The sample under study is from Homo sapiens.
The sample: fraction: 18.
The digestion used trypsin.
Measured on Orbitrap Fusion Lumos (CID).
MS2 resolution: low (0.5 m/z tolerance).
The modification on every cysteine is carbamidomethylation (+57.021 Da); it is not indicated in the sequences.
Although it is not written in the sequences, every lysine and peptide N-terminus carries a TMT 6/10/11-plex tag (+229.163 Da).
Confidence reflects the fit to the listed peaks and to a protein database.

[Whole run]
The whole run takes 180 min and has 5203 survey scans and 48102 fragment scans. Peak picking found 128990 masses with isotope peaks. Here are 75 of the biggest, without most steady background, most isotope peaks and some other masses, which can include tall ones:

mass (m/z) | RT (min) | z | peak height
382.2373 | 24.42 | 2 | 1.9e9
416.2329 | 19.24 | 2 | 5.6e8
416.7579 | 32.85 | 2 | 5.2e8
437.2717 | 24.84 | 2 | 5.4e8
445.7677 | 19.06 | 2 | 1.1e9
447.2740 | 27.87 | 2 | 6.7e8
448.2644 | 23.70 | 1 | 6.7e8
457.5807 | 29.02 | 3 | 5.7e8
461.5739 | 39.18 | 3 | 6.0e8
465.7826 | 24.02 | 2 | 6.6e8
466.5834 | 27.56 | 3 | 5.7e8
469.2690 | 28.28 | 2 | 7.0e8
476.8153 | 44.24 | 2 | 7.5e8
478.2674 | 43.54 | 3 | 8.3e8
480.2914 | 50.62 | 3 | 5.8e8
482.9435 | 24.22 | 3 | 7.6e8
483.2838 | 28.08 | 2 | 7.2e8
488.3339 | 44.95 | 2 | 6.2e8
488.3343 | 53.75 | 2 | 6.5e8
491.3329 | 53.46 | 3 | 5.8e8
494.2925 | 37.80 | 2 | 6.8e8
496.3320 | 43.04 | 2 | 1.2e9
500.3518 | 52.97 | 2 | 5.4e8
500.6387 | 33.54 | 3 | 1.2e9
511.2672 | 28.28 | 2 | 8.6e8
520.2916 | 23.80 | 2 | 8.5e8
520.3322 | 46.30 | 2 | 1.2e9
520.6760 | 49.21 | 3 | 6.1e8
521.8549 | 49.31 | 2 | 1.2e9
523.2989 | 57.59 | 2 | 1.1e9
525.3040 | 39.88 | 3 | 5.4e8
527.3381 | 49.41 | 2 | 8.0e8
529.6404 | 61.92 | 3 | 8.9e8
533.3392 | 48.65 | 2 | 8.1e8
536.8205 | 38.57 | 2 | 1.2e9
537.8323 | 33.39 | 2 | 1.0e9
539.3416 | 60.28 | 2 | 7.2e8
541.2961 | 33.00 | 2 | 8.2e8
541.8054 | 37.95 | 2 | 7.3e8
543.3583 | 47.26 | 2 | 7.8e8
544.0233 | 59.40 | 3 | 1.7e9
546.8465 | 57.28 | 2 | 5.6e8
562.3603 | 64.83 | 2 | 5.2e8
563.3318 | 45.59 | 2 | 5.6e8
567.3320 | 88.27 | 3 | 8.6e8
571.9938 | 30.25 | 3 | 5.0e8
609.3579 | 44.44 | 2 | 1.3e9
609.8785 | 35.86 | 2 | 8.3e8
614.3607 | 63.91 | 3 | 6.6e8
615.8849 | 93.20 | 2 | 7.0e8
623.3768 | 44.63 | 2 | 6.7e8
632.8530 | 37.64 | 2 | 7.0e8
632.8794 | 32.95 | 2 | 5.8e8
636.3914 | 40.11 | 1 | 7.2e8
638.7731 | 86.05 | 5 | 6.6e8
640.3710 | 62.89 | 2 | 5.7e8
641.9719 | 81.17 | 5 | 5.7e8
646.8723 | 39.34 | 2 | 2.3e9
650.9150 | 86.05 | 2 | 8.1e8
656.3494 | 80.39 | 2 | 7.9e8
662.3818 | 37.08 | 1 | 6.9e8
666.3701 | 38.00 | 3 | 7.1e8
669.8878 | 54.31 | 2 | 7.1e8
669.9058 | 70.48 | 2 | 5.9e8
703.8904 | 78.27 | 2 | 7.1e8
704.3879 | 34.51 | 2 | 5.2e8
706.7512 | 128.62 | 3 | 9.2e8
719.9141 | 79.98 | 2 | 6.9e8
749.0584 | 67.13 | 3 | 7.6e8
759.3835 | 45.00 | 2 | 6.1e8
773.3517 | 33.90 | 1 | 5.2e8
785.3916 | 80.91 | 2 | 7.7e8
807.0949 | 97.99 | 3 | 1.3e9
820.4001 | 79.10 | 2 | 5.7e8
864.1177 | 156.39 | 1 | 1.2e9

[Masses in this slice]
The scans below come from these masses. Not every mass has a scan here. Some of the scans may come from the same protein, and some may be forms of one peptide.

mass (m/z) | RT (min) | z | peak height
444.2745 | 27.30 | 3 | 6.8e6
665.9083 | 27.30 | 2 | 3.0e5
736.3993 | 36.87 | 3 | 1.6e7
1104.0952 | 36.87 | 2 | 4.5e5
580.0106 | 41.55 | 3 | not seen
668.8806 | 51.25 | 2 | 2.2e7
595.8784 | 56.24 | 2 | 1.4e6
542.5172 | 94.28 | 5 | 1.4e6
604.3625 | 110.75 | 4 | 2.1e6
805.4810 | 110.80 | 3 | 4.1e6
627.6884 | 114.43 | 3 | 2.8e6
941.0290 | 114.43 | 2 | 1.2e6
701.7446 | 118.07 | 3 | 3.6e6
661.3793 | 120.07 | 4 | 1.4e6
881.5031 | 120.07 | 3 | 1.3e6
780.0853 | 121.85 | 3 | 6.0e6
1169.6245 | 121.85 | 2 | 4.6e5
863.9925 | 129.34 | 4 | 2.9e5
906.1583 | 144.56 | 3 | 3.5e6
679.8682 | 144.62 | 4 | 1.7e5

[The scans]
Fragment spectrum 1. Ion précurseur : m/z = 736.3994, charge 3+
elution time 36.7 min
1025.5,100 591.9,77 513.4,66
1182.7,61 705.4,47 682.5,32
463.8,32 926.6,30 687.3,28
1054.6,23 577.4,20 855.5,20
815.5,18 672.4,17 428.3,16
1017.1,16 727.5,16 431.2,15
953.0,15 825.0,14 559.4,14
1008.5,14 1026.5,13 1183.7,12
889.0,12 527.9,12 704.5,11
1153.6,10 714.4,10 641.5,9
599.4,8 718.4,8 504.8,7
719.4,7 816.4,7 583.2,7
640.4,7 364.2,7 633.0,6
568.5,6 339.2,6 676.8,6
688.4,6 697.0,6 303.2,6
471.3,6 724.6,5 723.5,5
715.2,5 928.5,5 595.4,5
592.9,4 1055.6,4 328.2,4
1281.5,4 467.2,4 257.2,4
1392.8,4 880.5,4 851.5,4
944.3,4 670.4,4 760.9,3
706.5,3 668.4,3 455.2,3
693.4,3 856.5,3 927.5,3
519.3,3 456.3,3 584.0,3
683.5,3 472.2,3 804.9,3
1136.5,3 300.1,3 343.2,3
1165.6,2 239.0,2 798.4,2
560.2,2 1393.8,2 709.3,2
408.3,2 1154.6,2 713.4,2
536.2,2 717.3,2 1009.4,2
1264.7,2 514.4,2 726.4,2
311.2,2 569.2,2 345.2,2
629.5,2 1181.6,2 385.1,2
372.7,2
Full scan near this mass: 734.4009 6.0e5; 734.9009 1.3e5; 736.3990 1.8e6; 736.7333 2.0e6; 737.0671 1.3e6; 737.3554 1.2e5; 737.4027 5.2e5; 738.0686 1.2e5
First choice: LQQQQAQQPLQQQQQR
P(correct): 0.99
Assigned peaks: y2+ at 303.2, b1+ at 343.2, b5++ at 428.3, y3+ at 431.2, b6++ at 463.8, b2+ at 471.3, y8++ at 513.4, b7++ at 527.9, y4+ at 559.4, y4+ iso1 at 560.2, y9++ at 577.4, b8++ at 591.9, b3+ at 599.4, b9++ at 640.4, y10++ at 641.5, y11++ at 676.8, y5+ at 687.3, y5+ iso1 at 688.4, b10++ at 697.0, b4+ at 727.5, b11++ at 760.9, y6-NH3+ at 798.4, y13++ at 804.9, y6+ at 815.5, y6+ iso1 at 816.4, b12++ at 825.0, b5+ at 855.5, b5+ iso1 at 856.5, b13++ at 889.0, b6+ at 926.6, b6+ iso1 at 927.5, y7+ at 928.5, b14++ at 953.0, b15++ at 1017.1, y8+ at 1025.5, y8+ iso1 at 1026.5, b7+ at 1054.6, b7+ iso1 at 1055.6, y9+ at 1153.6, y9+ iso1 at 1154.6, b8-NH3+ at 1165.6, b8+ at 1182.7, b8+ iso1 at 1183.7, b10+ at 1392.8, b10+ iso1 at 1393.8

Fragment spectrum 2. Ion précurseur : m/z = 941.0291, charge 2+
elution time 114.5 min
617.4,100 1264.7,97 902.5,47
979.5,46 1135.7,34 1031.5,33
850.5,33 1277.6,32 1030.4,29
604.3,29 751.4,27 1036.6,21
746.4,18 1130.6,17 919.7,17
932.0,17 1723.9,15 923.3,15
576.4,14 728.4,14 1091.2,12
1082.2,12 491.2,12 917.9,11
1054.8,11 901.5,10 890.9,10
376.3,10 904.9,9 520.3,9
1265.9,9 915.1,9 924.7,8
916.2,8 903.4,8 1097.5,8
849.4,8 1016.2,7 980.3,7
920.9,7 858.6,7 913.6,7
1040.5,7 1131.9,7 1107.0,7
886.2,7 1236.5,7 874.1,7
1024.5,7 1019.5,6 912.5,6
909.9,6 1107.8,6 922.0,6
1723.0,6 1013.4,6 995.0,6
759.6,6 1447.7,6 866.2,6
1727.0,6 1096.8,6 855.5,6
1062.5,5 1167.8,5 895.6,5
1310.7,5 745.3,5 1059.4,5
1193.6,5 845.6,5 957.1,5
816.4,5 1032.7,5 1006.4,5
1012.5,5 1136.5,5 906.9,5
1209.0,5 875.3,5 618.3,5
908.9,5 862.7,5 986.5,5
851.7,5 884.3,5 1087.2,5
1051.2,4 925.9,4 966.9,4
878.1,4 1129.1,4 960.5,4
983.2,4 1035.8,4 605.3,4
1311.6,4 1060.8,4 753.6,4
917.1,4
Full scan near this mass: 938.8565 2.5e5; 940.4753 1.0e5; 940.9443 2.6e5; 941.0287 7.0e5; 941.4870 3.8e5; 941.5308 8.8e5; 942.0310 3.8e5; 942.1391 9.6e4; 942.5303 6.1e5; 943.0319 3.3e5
First choice: GFGIFVEGVEPGSK
P(correct): 0.99
Assigned peaks: y1+ at 376.3, b3+ at 491.2, y3+ at 520.3, a4+ at 576.4, b4+ at 604.3, b4+ iso1 at 605.3, y4+ at 617.4, y4+ iso1 at 618.3, y5-H2O+ at 728.4, y5+ at 746.4, b5+ at 751.4, y6+ at 845.6, b6+ at 850.5, b6+ iso1 at 851.7, y7+ at 902.5, y7+ iso1 at 903.4, precursor-H2O++ at 932.0, b7+ at 979.5, b7+ iso1 at 980.3, y8-H2O+ at 1013.4, y8+ at 1031.5, b8+ at 1036.6, y9+ at 1130.6, b9+ at 1135.7, b9+ iso1 at 1136.5, b10+ at 1264.7, y10+ at 1277.6, y12+ at 1447.7

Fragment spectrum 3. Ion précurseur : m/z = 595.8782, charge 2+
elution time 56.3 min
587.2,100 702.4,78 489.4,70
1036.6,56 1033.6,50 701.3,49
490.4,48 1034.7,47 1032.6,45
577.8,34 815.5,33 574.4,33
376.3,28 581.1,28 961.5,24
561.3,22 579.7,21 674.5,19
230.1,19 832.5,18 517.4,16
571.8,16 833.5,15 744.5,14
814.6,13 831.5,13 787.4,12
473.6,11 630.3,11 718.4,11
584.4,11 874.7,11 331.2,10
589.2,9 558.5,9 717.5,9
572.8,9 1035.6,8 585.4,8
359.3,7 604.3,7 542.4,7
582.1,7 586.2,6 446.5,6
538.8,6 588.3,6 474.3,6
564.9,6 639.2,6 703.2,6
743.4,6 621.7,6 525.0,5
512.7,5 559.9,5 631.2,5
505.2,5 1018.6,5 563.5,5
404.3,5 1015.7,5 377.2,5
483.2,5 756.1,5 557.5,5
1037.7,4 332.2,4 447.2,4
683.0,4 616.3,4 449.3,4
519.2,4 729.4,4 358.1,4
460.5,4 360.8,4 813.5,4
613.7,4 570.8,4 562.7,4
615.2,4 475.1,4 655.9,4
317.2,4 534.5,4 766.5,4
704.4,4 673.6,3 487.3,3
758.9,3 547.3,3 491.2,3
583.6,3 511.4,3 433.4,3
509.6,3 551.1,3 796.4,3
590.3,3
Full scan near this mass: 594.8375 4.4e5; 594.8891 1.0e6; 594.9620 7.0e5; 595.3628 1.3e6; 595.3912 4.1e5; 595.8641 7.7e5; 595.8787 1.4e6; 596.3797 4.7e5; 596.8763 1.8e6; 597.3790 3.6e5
First choice: SSLLNAK
P(correct): 0.55
Could also be: SSILNAK (prob. 0.45)
These differ only by I and L, which have the same mass.
Assigned peaks (best match): b1+ at 317.2, y1-NH3+ at 359.3, y1+ or a2+ at 376.3, b2+ at 404.3, y2+ at 447.2, a3+ at 489.4, b3+ at 517.4, y3+ at 561.3, precursor-H2O++ at 587.2, b4+ at 630.3, b4+ iso1 at 631.2, y4+ at 674.5, b5+ at 744.5, y5+ at 787.4, b6+ at 815.5, y6+ at 874.7

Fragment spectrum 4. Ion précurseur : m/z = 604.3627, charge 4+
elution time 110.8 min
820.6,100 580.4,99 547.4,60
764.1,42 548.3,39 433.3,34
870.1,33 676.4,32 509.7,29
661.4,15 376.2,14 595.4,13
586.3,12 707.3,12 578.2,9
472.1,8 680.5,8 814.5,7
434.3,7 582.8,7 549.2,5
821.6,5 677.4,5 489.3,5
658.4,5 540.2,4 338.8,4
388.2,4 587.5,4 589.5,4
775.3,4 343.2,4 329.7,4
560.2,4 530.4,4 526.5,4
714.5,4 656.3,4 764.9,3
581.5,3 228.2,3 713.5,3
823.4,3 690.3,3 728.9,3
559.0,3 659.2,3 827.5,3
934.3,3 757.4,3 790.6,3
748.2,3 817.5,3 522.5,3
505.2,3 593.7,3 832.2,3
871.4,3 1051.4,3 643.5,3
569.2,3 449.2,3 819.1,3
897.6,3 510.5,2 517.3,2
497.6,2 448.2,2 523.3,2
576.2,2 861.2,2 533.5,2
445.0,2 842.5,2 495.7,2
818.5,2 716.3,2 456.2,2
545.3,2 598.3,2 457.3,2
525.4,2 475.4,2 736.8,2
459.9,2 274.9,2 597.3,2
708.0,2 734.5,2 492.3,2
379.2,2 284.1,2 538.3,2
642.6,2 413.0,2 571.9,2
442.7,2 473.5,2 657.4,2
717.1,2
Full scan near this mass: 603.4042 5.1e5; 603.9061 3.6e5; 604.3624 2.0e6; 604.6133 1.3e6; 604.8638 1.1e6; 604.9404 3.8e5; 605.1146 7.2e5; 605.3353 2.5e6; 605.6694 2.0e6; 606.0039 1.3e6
First choice: ILEENNRKIAEAQAK
P(correct): 0.90
Assigned peaks: b1+ at 343.2, y1+ at 376.2, b2+ at 456.2, y7-NH3++ or b6++ at 472.1, b10+++ at 547.4, b4+ at 714.5, b10++ at 820.6

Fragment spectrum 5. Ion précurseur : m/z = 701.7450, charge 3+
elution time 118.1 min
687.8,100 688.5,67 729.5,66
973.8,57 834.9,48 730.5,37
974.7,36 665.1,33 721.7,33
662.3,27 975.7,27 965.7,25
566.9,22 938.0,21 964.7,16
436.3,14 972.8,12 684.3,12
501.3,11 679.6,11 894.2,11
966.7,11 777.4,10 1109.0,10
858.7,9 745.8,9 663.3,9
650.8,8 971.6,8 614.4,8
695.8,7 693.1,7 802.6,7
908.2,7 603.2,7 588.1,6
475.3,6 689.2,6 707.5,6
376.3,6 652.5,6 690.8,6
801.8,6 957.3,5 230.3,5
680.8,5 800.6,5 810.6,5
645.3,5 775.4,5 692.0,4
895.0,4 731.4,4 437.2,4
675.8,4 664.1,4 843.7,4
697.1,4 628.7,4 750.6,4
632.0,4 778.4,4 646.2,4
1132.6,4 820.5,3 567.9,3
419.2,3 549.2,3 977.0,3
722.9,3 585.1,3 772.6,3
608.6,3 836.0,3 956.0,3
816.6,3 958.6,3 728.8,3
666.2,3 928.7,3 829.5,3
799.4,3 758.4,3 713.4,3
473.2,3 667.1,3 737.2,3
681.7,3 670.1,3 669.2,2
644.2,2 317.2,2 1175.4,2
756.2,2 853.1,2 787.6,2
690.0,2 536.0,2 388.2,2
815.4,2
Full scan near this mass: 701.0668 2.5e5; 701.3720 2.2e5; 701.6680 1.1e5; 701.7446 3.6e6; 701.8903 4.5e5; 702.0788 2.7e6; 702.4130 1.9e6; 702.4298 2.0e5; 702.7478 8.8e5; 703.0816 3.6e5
First choice: SALLDLEKLPEFNR
P(correct): 0.99
Assigned peaks: b1+ at 317.2, y3+ at 436.3, y3+ iso1 at 437.2, b3+ at 501.3, y7++ at 566.9, b4+ at 614.4, y5+ at 662.3, y5+ iso1 at 663.3, b8++ at 665.1, y9++ at 687.8, b9++ at 721.7, b5+ at 729.5, b5+ iso1 at 730.5, y10++ at 745.8, y6+ at 775.4, b11++ at 834.9, y12++ at 858.7, y13++ at 894.2, b7+ at 971.6

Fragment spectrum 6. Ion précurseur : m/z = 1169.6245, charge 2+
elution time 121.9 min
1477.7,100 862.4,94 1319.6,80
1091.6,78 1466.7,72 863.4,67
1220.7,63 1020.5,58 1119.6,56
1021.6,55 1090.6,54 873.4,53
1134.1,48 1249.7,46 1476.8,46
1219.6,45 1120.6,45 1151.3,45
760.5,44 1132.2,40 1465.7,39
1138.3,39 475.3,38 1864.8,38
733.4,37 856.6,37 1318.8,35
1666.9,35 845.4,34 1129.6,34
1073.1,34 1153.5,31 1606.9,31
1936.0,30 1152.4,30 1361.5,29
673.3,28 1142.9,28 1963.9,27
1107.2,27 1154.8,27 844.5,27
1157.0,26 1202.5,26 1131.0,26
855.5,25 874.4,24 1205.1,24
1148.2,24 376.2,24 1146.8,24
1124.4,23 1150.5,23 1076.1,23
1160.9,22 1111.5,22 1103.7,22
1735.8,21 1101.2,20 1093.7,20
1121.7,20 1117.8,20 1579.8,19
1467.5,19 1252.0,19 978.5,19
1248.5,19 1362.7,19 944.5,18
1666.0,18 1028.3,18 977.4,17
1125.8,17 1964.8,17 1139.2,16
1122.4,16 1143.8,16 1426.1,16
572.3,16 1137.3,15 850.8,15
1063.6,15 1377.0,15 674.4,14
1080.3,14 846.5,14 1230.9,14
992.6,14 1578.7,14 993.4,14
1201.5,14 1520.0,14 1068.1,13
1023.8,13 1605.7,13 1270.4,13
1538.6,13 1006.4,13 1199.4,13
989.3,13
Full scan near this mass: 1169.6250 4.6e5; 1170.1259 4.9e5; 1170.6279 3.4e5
First choice: SSPATSLFVELDEEEVK
P(correct): 0.99
Assigned peaks: y1+ or a2+ at 376.2, y2+ at 475.3, b4+ at 572.3, b5+ at 673.3, b5+ iso1 at 674.4, y4+ at 733.4, b6+ at 760.5, y5-H2O+ at 844.5, y5-NH3+ or a7+ at 845.4, b7-H2O+ at 855.5, y5+ at 862.4, y5+ iso1 at 863.4, b7+ at 873.4, b7+ iso1 at 874.4, y6+ at 977.4, a8+ at 992.6, b8+ at 1020.5, y7+ at 1090.6, b9+ at 1119.6, b9+ iso1 at 1120.6, precursor-H2O++ at 1160.9, y8+ at 1219.6, b10+ at 1248.5, y9+ at 1318.8, y10+ at 1465.7, b12+ at 1476.8, b13+ at 1605.7, y12+ at 1666.0

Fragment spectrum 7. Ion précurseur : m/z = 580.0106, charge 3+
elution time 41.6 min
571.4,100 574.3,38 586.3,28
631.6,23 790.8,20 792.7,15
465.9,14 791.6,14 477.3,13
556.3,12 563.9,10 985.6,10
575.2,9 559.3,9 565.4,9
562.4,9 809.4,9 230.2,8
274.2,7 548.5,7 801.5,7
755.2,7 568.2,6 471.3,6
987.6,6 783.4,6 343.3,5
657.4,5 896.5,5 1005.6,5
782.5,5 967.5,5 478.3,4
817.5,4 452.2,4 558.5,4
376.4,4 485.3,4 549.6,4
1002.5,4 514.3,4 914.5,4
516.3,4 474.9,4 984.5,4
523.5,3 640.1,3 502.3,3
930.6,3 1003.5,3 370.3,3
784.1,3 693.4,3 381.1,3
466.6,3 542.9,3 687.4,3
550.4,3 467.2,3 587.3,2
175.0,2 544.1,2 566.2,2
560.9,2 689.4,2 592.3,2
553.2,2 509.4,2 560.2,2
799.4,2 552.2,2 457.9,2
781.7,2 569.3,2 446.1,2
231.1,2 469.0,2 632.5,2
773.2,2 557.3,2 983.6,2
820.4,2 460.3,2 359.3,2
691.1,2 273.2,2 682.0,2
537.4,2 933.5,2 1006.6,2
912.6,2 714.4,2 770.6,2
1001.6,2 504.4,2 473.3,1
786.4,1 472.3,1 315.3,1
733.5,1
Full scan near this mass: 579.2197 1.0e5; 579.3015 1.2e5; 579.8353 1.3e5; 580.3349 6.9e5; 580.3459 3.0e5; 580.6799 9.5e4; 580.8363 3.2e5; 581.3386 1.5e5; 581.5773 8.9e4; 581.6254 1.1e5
First choice: TEDKITDTK
P(correct): 0.75
Assigned peaks: y1+ at 376.4, y2+ at 477.3, y2+ iso1 at 478.3, y3+ at 592.3, b7++ at 631.6, y4+ at 693.4

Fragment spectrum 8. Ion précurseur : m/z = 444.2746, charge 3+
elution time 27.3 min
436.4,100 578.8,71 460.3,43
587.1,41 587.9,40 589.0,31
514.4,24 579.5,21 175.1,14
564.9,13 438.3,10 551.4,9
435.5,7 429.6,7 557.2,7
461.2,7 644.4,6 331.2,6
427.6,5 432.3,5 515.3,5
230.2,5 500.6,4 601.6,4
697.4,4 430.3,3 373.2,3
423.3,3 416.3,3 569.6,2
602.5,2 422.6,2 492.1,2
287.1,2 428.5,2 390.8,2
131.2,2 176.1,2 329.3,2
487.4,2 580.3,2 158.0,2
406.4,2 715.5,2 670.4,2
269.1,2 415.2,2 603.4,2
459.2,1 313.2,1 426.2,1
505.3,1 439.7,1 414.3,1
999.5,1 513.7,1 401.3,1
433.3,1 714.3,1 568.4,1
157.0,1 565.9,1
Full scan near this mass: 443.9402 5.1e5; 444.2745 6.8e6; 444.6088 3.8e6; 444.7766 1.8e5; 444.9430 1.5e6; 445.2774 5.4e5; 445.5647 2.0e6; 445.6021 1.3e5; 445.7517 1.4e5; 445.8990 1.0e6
First choice: TEPIKER
P(correct): 0.99
Assigned peaks: y1+ at 175.1, y2-NH3+ at 287.1, b1+ at 331.2, a2+ at 432.3, y5++ at 436.4, precursor-H2O+++ at 438.3, b2+ at 460.3, b2+ iso1 at 461.2, b5++ at 514.4, b3+ at 557.2, b6++ at 578.8, y3-NH3+ at 644.4

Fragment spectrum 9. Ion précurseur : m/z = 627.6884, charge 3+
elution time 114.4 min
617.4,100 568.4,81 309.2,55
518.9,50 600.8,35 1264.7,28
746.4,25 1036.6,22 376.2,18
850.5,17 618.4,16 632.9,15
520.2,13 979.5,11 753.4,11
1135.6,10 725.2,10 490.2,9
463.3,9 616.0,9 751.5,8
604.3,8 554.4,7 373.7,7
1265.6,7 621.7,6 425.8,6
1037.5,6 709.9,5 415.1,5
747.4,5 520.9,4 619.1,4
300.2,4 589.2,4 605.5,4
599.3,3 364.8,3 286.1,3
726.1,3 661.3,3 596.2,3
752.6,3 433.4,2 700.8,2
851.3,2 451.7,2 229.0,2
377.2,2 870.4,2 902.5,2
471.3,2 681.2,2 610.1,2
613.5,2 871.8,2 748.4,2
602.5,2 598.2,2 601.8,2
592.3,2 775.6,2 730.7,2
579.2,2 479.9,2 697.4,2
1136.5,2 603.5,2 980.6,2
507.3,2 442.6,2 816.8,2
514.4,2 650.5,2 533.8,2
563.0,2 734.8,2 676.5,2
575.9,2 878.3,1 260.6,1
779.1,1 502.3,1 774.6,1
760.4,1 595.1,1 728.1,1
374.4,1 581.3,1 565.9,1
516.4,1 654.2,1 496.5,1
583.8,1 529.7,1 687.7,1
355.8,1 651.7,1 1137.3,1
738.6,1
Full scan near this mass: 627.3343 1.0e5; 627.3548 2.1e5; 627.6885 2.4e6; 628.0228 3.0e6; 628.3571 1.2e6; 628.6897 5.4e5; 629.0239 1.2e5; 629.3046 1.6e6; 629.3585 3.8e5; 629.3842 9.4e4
Same neutral mass as scan 2, at another charge and at about the same time. Recurring here: scan 2's b8+, b9+, b10+, y1+, y3+, y4+, y5+ and y7+.
First choice: GFGIFVEGVEPGSK
P(correct): 0.99
Assigned peaks: y4++ at 309.2, y5++ at 373.7, y1+ at 376.2, y1+ iso1 at 377.2, y7++ at 451.7, y2+ at 463.3, b7++ at 490.2, b8++ at 518.9, y3+ at 520.2, b9++ at 568.4, y4-H2O+ at 599.3, b4+ at 604.3, y4+ at 617.4, y4+ iso1 at 618.4, b10++ at 632.9, b12-H2O++ at 700.8, b12++ at 709.9, y5+ at 746.4, y5+ iso1 at 747.4, b5+ at 751.5, b5+ iso1 at 752.6, b13++ at 753.4, b6+ at 850.5, b6+ iso1 at 851.3, y7+ at 902.5, b7+ at 979.5, b7+ iso1 at 980.6, b8+ at 1036.6, b8+ iso1 at 1037.5, b9+ at 1135.6, b9+ iso1 at 1136.5, b10+ at 1264.7, b10+ iso1 at 1265.6

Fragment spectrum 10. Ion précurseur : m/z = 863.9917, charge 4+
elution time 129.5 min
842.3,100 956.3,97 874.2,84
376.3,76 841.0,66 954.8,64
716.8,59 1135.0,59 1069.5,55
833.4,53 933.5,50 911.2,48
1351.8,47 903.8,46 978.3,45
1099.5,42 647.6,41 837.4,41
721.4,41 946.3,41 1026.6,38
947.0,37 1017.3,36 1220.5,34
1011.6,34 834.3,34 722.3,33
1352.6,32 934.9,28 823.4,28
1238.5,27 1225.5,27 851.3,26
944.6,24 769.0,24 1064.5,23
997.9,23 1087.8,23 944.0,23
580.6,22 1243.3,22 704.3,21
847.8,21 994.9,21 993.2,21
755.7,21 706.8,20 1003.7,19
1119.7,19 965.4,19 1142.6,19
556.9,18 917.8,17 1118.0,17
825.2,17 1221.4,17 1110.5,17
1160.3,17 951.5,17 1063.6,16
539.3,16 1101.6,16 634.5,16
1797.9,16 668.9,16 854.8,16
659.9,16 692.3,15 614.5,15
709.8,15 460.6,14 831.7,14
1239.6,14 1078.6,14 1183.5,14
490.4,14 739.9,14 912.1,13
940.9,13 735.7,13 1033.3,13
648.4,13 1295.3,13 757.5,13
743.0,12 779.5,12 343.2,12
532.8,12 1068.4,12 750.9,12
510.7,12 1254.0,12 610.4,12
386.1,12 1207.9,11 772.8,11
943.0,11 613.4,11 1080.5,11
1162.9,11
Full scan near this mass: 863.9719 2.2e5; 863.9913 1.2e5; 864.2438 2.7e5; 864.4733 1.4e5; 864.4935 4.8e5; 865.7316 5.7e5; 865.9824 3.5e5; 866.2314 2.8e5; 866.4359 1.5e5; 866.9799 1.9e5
First choice: no peptide assigned

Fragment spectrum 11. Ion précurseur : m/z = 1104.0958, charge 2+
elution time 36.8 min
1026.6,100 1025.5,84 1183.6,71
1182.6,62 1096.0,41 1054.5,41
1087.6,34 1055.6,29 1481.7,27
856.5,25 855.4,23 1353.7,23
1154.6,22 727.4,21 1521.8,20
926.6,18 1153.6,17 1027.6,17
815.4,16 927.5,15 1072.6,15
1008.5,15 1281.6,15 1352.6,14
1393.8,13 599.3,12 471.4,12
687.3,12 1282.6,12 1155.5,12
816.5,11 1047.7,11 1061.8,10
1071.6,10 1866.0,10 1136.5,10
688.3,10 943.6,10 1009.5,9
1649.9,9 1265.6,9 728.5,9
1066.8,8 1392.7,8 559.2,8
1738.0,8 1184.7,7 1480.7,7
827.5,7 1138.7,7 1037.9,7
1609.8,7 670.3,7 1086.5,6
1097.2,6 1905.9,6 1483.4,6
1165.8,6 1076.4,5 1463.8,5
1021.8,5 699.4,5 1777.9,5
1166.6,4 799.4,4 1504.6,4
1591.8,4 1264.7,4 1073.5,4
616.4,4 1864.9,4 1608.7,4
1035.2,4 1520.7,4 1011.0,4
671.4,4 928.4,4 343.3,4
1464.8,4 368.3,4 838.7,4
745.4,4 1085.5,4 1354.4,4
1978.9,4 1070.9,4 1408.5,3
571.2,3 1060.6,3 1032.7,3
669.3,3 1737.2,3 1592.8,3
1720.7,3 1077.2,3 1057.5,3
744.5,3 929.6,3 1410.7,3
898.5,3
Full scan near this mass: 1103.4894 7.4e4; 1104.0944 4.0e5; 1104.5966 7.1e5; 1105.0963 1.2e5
The same neutral mass as scan 1, at another charge and at about the same time. The peaks in common include scan 1's b8+, b10+, y4+, y5+, y6+, y7+, y8+ and y9+.
First choice: LQQQQAQQPLQQQQQR
P(correct): 0.99
Assigned peaks: b1+ at 343.3, b2+ at 471.4, y4+ at 559.2, a3+ at 571.2, b3+ at 599.3, y5-H2O+ at 669.3, y5-NH3+ at 670.3, y5-NH3+ iso1 at 671.4, y5+ at 687.3, a4+ at 699.4, b4+ at 727.4, b4+ iso1 at 728.5, y6+ at 815.4, a5+ at 827.5, b5+ at 855.4, a6+ at 898.5, b6+ at 926.6, y7+ at 928.4, y8-NH3+ at 1008.5, y8-NH3+ iso1 at 1009.5, y8+ at 1025.5, a7+ at 1026.6, b7+ at 1054.5, b7+ iso1 at 1055.6, precursor-NH3++ at 1096.0, y9-NH3+ at 1136.5, y9+ at 1153.6, a8+ at 1154.6, b8+ at 1182.6, y10-NH3+ at 1264.7, y10+ at 1281.6, y10+ iso1 at 1282.6, y11+ at 1352.6, b10+ at 1392.7, y12+ at 1480.7, b11+ at 1520.7, y13-NH3+ at 1591.8, y13-NH3+ iso1 at 1592.8, y13+ at 1608.7, y15+ at 1864.9

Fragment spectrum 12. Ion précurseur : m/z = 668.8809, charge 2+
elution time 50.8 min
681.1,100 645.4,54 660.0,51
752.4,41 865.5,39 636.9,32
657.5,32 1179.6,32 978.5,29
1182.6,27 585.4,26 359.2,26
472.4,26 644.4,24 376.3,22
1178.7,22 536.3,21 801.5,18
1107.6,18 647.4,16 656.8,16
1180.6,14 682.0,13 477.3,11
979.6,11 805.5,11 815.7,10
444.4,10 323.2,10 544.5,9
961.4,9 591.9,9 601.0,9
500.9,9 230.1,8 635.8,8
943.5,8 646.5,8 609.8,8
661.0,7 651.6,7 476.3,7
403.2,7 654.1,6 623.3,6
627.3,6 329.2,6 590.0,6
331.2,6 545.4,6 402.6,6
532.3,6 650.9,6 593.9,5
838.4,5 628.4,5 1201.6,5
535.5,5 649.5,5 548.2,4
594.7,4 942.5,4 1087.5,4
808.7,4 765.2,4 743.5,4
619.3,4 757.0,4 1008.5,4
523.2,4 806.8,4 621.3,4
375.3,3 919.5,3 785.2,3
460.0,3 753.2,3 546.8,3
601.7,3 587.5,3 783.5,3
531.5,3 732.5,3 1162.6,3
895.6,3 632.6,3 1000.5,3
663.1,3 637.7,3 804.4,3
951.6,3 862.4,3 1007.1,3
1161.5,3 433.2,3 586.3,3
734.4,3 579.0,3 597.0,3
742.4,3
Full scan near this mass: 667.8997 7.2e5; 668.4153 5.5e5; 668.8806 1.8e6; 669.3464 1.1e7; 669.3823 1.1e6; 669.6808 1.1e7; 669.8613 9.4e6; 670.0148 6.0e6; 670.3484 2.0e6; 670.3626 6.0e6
First choice: EIISECK
P(correct): 0.90
Assigned peaks: a1+ at 331.2, b1+ at 359.2, y1+ at 376.3, a2+ at 444.4, b2+ at 472.4, y2+ at 536.3, b3+ at 585.4, b3+ iso1 at 586.3, a4+ at 644.4, y3-H2O+ at 647.4, precursor-H2O++ at 660.0, y4-H2O+ at 734.4, y4+ at 752.4, b5-H2O+ at 783.5, b5+ at 801.5, y5+ at 865.5, b6-H2O+ at 943.5, b6+ at 961.4, y6+ at 978.5, y6+ iso1 at 979.6

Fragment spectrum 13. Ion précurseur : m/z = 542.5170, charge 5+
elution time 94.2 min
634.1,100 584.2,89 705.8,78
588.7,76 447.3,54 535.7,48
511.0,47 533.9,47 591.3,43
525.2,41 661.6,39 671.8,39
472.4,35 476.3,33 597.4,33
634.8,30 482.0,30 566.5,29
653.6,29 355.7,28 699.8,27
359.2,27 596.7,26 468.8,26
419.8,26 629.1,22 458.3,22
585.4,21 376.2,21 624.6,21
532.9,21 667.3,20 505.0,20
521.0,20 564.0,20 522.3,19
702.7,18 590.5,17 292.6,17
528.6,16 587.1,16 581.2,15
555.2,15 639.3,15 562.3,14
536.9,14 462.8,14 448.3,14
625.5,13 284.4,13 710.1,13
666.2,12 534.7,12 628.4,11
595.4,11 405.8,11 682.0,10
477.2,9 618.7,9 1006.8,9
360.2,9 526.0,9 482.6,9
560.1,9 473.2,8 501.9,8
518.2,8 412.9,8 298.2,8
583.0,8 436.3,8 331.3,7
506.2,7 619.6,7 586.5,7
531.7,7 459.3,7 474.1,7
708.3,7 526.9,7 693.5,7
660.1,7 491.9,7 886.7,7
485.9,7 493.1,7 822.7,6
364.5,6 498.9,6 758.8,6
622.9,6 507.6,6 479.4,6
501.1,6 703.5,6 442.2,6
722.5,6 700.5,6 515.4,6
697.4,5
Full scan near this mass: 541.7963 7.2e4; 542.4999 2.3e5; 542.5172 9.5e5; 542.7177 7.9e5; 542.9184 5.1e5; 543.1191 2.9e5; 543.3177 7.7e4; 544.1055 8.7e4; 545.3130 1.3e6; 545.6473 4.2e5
First choice: EVHDQLLQLHSIQLQLHAK
P(correct): 0.99
Assigned peaks: b4++ at 355.7, b1+ at 359.2, b1+ iso1 at 360.2, y1+ at 376.2, b5++ at 419.8, y2+ at 447.3, y2+ iso1 at 448.3, b2+ at 458.3, b2+ iso1 at 459.3, b6++ at 476.3, b11+++ at 511.0, b7++ at 532.9, y7++ at 533.9, y3+ at 584.2, y3+ iso1 at 585.4, b13+++ at 591.3, b3+ at 595.4, y9++ at 634.1, b9++ at 653.6, y4+ at 697.4, y10++ at 702.7, y16+++ at 705.8, b15++ at 1006.8

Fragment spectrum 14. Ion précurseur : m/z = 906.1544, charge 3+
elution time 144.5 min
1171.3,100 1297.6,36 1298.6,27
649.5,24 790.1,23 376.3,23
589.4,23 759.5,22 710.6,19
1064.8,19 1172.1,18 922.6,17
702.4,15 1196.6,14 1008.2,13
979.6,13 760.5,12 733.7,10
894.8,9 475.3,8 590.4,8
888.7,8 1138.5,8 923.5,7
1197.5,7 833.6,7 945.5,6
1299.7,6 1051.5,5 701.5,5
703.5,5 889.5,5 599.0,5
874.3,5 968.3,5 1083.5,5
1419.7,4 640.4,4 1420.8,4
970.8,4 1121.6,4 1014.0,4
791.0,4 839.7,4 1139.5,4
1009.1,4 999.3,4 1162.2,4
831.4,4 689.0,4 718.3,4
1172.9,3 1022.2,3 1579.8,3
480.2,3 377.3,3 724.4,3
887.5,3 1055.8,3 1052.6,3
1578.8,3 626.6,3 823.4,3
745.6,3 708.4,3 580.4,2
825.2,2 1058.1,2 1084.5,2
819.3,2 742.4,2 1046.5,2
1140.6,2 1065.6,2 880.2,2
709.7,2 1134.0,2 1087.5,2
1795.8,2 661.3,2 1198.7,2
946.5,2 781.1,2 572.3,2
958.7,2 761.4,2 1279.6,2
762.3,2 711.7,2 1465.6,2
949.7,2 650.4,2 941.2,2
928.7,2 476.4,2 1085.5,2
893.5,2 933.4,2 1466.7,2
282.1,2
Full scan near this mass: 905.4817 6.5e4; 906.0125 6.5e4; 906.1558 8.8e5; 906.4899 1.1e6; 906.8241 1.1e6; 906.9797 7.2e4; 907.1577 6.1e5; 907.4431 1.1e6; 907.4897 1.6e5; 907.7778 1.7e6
First choice: YTLTMEDLTPALSEYGINVK
P(correct): 0.99
Assigned peaks: y1+ at 376.3, y1+ iso1 at 377.3, y2+ at 475.3, y2+ iso1 at 476.4, y3+ at 589.4, y3+ iso1 at 590.4, b9++ at 649.5, b10-H2O++ at 689.0, y4+ at 702.4, y4+ iso1 at 703.5, b4+ at 708.4, y11++ at 710.6, b11-H2O++ at 724.4, b11++ at 733.7, y5-NH3+ at 742.4, y5+ at 759.5, y5+ iso1 at 760.5, b12++ at 790.1, b13++ at 833.6, y6+ at 922.6, y6+ iso1 at 923.5, b15++ at 979.6, b16++ at 1008.2, y17-H2O++ at 1046.5, y7+ at 1051.5, y7+ iso1 at 1052.6, b17++ at 1064.8, b7+ at 1083.5, b7+ iso1 at 1084.5, y8+ at 1138.5, y8+ iso1 at 1139.5, b19++ at 1171.3, b8+ at 1196.6, b8+ iso1 at 1197.5, b9+ at 1297.6, b9+ iso1 at 1298.6, y11+ at 1419.7, y11+ iso1 at 1420.8, b12+ at 1578.8, b12+ iso1 at 1579.8

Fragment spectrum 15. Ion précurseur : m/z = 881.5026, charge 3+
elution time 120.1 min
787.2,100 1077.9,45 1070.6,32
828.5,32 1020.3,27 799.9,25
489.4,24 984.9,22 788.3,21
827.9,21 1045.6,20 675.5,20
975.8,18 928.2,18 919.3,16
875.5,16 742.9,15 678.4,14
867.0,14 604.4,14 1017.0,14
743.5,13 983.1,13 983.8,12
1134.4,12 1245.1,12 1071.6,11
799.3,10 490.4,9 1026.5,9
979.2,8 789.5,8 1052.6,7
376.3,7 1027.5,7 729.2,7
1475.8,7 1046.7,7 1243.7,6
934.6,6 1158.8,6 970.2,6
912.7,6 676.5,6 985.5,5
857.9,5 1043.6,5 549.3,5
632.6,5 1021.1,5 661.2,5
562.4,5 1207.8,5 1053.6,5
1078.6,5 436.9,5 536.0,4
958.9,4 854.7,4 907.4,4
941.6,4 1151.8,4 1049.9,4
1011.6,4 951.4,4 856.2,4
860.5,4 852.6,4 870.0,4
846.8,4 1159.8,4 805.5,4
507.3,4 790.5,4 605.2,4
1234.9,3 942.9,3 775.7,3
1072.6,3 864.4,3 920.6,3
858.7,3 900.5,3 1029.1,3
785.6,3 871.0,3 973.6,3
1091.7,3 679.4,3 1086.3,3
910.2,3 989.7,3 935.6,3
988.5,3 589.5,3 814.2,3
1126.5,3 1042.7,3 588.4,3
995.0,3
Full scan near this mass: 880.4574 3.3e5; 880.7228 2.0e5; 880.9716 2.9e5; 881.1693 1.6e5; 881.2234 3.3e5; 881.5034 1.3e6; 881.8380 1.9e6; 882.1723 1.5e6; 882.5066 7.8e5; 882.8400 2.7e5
First choice: YREPPPTPPGYLGISLADLK
P(correct): 0.99
Assigned peaks: y1+ at 376.3, y2+ at 489.4, y2+ iso1 at 490.4, b2+ at 549.3, y3+ at 604.4, y4+ at 675.5, y4+ iso1 at 676.5, b3+ at 678.4, b3+ iso1 at 679.4, b11++ at 742.9, y13++ at 787.2, b12++ at 799.3, b13++ at 827.9, y6+ or b14-H2O++ at 875.5, b15-H2O++ at 919.3, b15++ at 928.2, y16++ at 934.6, b16-H2O++ at 975.8, y17++ at 983.1, b16++ at 984.9, b17++ at 1020.3, y8+ at 1045.6, y8+ iso1 at 1046.7, b7-H2O+ at 1052.6, b7+ at 1070.6, b7+ iso1 at 1071.6, b18++ at 1077.9, b19++ at 1134.4, y9+ at 1158.8, y9+ iso1 at 1159.8

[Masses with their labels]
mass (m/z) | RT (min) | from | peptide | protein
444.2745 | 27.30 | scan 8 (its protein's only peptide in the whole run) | TEPIKER | SH3D19 (rests on one peptide)
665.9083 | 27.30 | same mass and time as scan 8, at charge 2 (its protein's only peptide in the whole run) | TEPIKER | SH3D19 (rests on one peptide)
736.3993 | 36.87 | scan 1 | LQQQQAQQPLQQQQQR | INTS7
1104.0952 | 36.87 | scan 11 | LQQQQAQQPLQQQQQR | INTS7
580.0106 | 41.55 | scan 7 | TEDKITDTK (uncertain) | WNK1, if the peptide is right
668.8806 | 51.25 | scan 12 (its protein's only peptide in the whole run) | EIISECK | UBASH3B (rests on one peptide)
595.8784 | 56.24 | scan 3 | SSLLNAK (I or L uncertain) | RAPGEF6 (or a close relative)
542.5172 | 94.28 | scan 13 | EVHDQLLQLHSIQLQLHAK | GOPC
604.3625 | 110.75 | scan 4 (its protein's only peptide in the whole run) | ILEENNRKIAEAQAK | ARGLU1 (rests on one peptide)
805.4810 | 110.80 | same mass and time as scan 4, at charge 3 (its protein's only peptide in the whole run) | ILEENNRKIAEAQAK | ARGLU1 (rests on one peptide)
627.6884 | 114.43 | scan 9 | GFGIFVEGVEPGSK | RAPGEF6
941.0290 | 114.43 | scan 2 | GFGIFVEGVEPGSK | RAPGEF6
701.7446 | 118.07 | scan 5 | SALLDLEKLPEFNR | EARS2
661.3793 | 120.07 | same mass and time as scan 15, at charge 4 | YREPPPTPPGYLGISLADLK | RAPGEF6
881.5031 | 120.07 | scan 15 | YREPPPTPPGYLGISLADLK | RAPGEF6
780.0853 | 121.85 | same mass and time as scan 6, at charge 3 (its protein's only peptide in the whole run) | SSPATSLFVELDEEEVK | BCL2L13 (rests on one peptide)
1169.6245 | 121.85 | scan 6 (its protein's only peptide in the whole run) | SSPATSLFVELDEEEVK | BCL2L13 (rests on one peptide)
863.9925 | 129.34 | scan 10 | not assigned | -
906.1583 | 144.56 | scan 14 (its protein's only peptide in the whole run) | YTLTMEDLTPALSEYGINVK | TAF10 (rests on one peptide)
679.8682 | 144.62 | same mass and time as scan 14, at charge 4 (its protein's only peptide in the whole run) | YTLTMEDLTPALSEYGINVK | TAF10 (rests on one peptide)

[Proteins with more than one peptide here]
- Scans 2, 3, 9 and 15: 3 peptides of Rap guanine nucleotide exchange factor 6 (RAPGEF6, Q8TEU7). These scans cover residues 553-566, 1093-1099 and 1501-1520 of its 1601 residues. 1 of the peptides could also come from a close relative.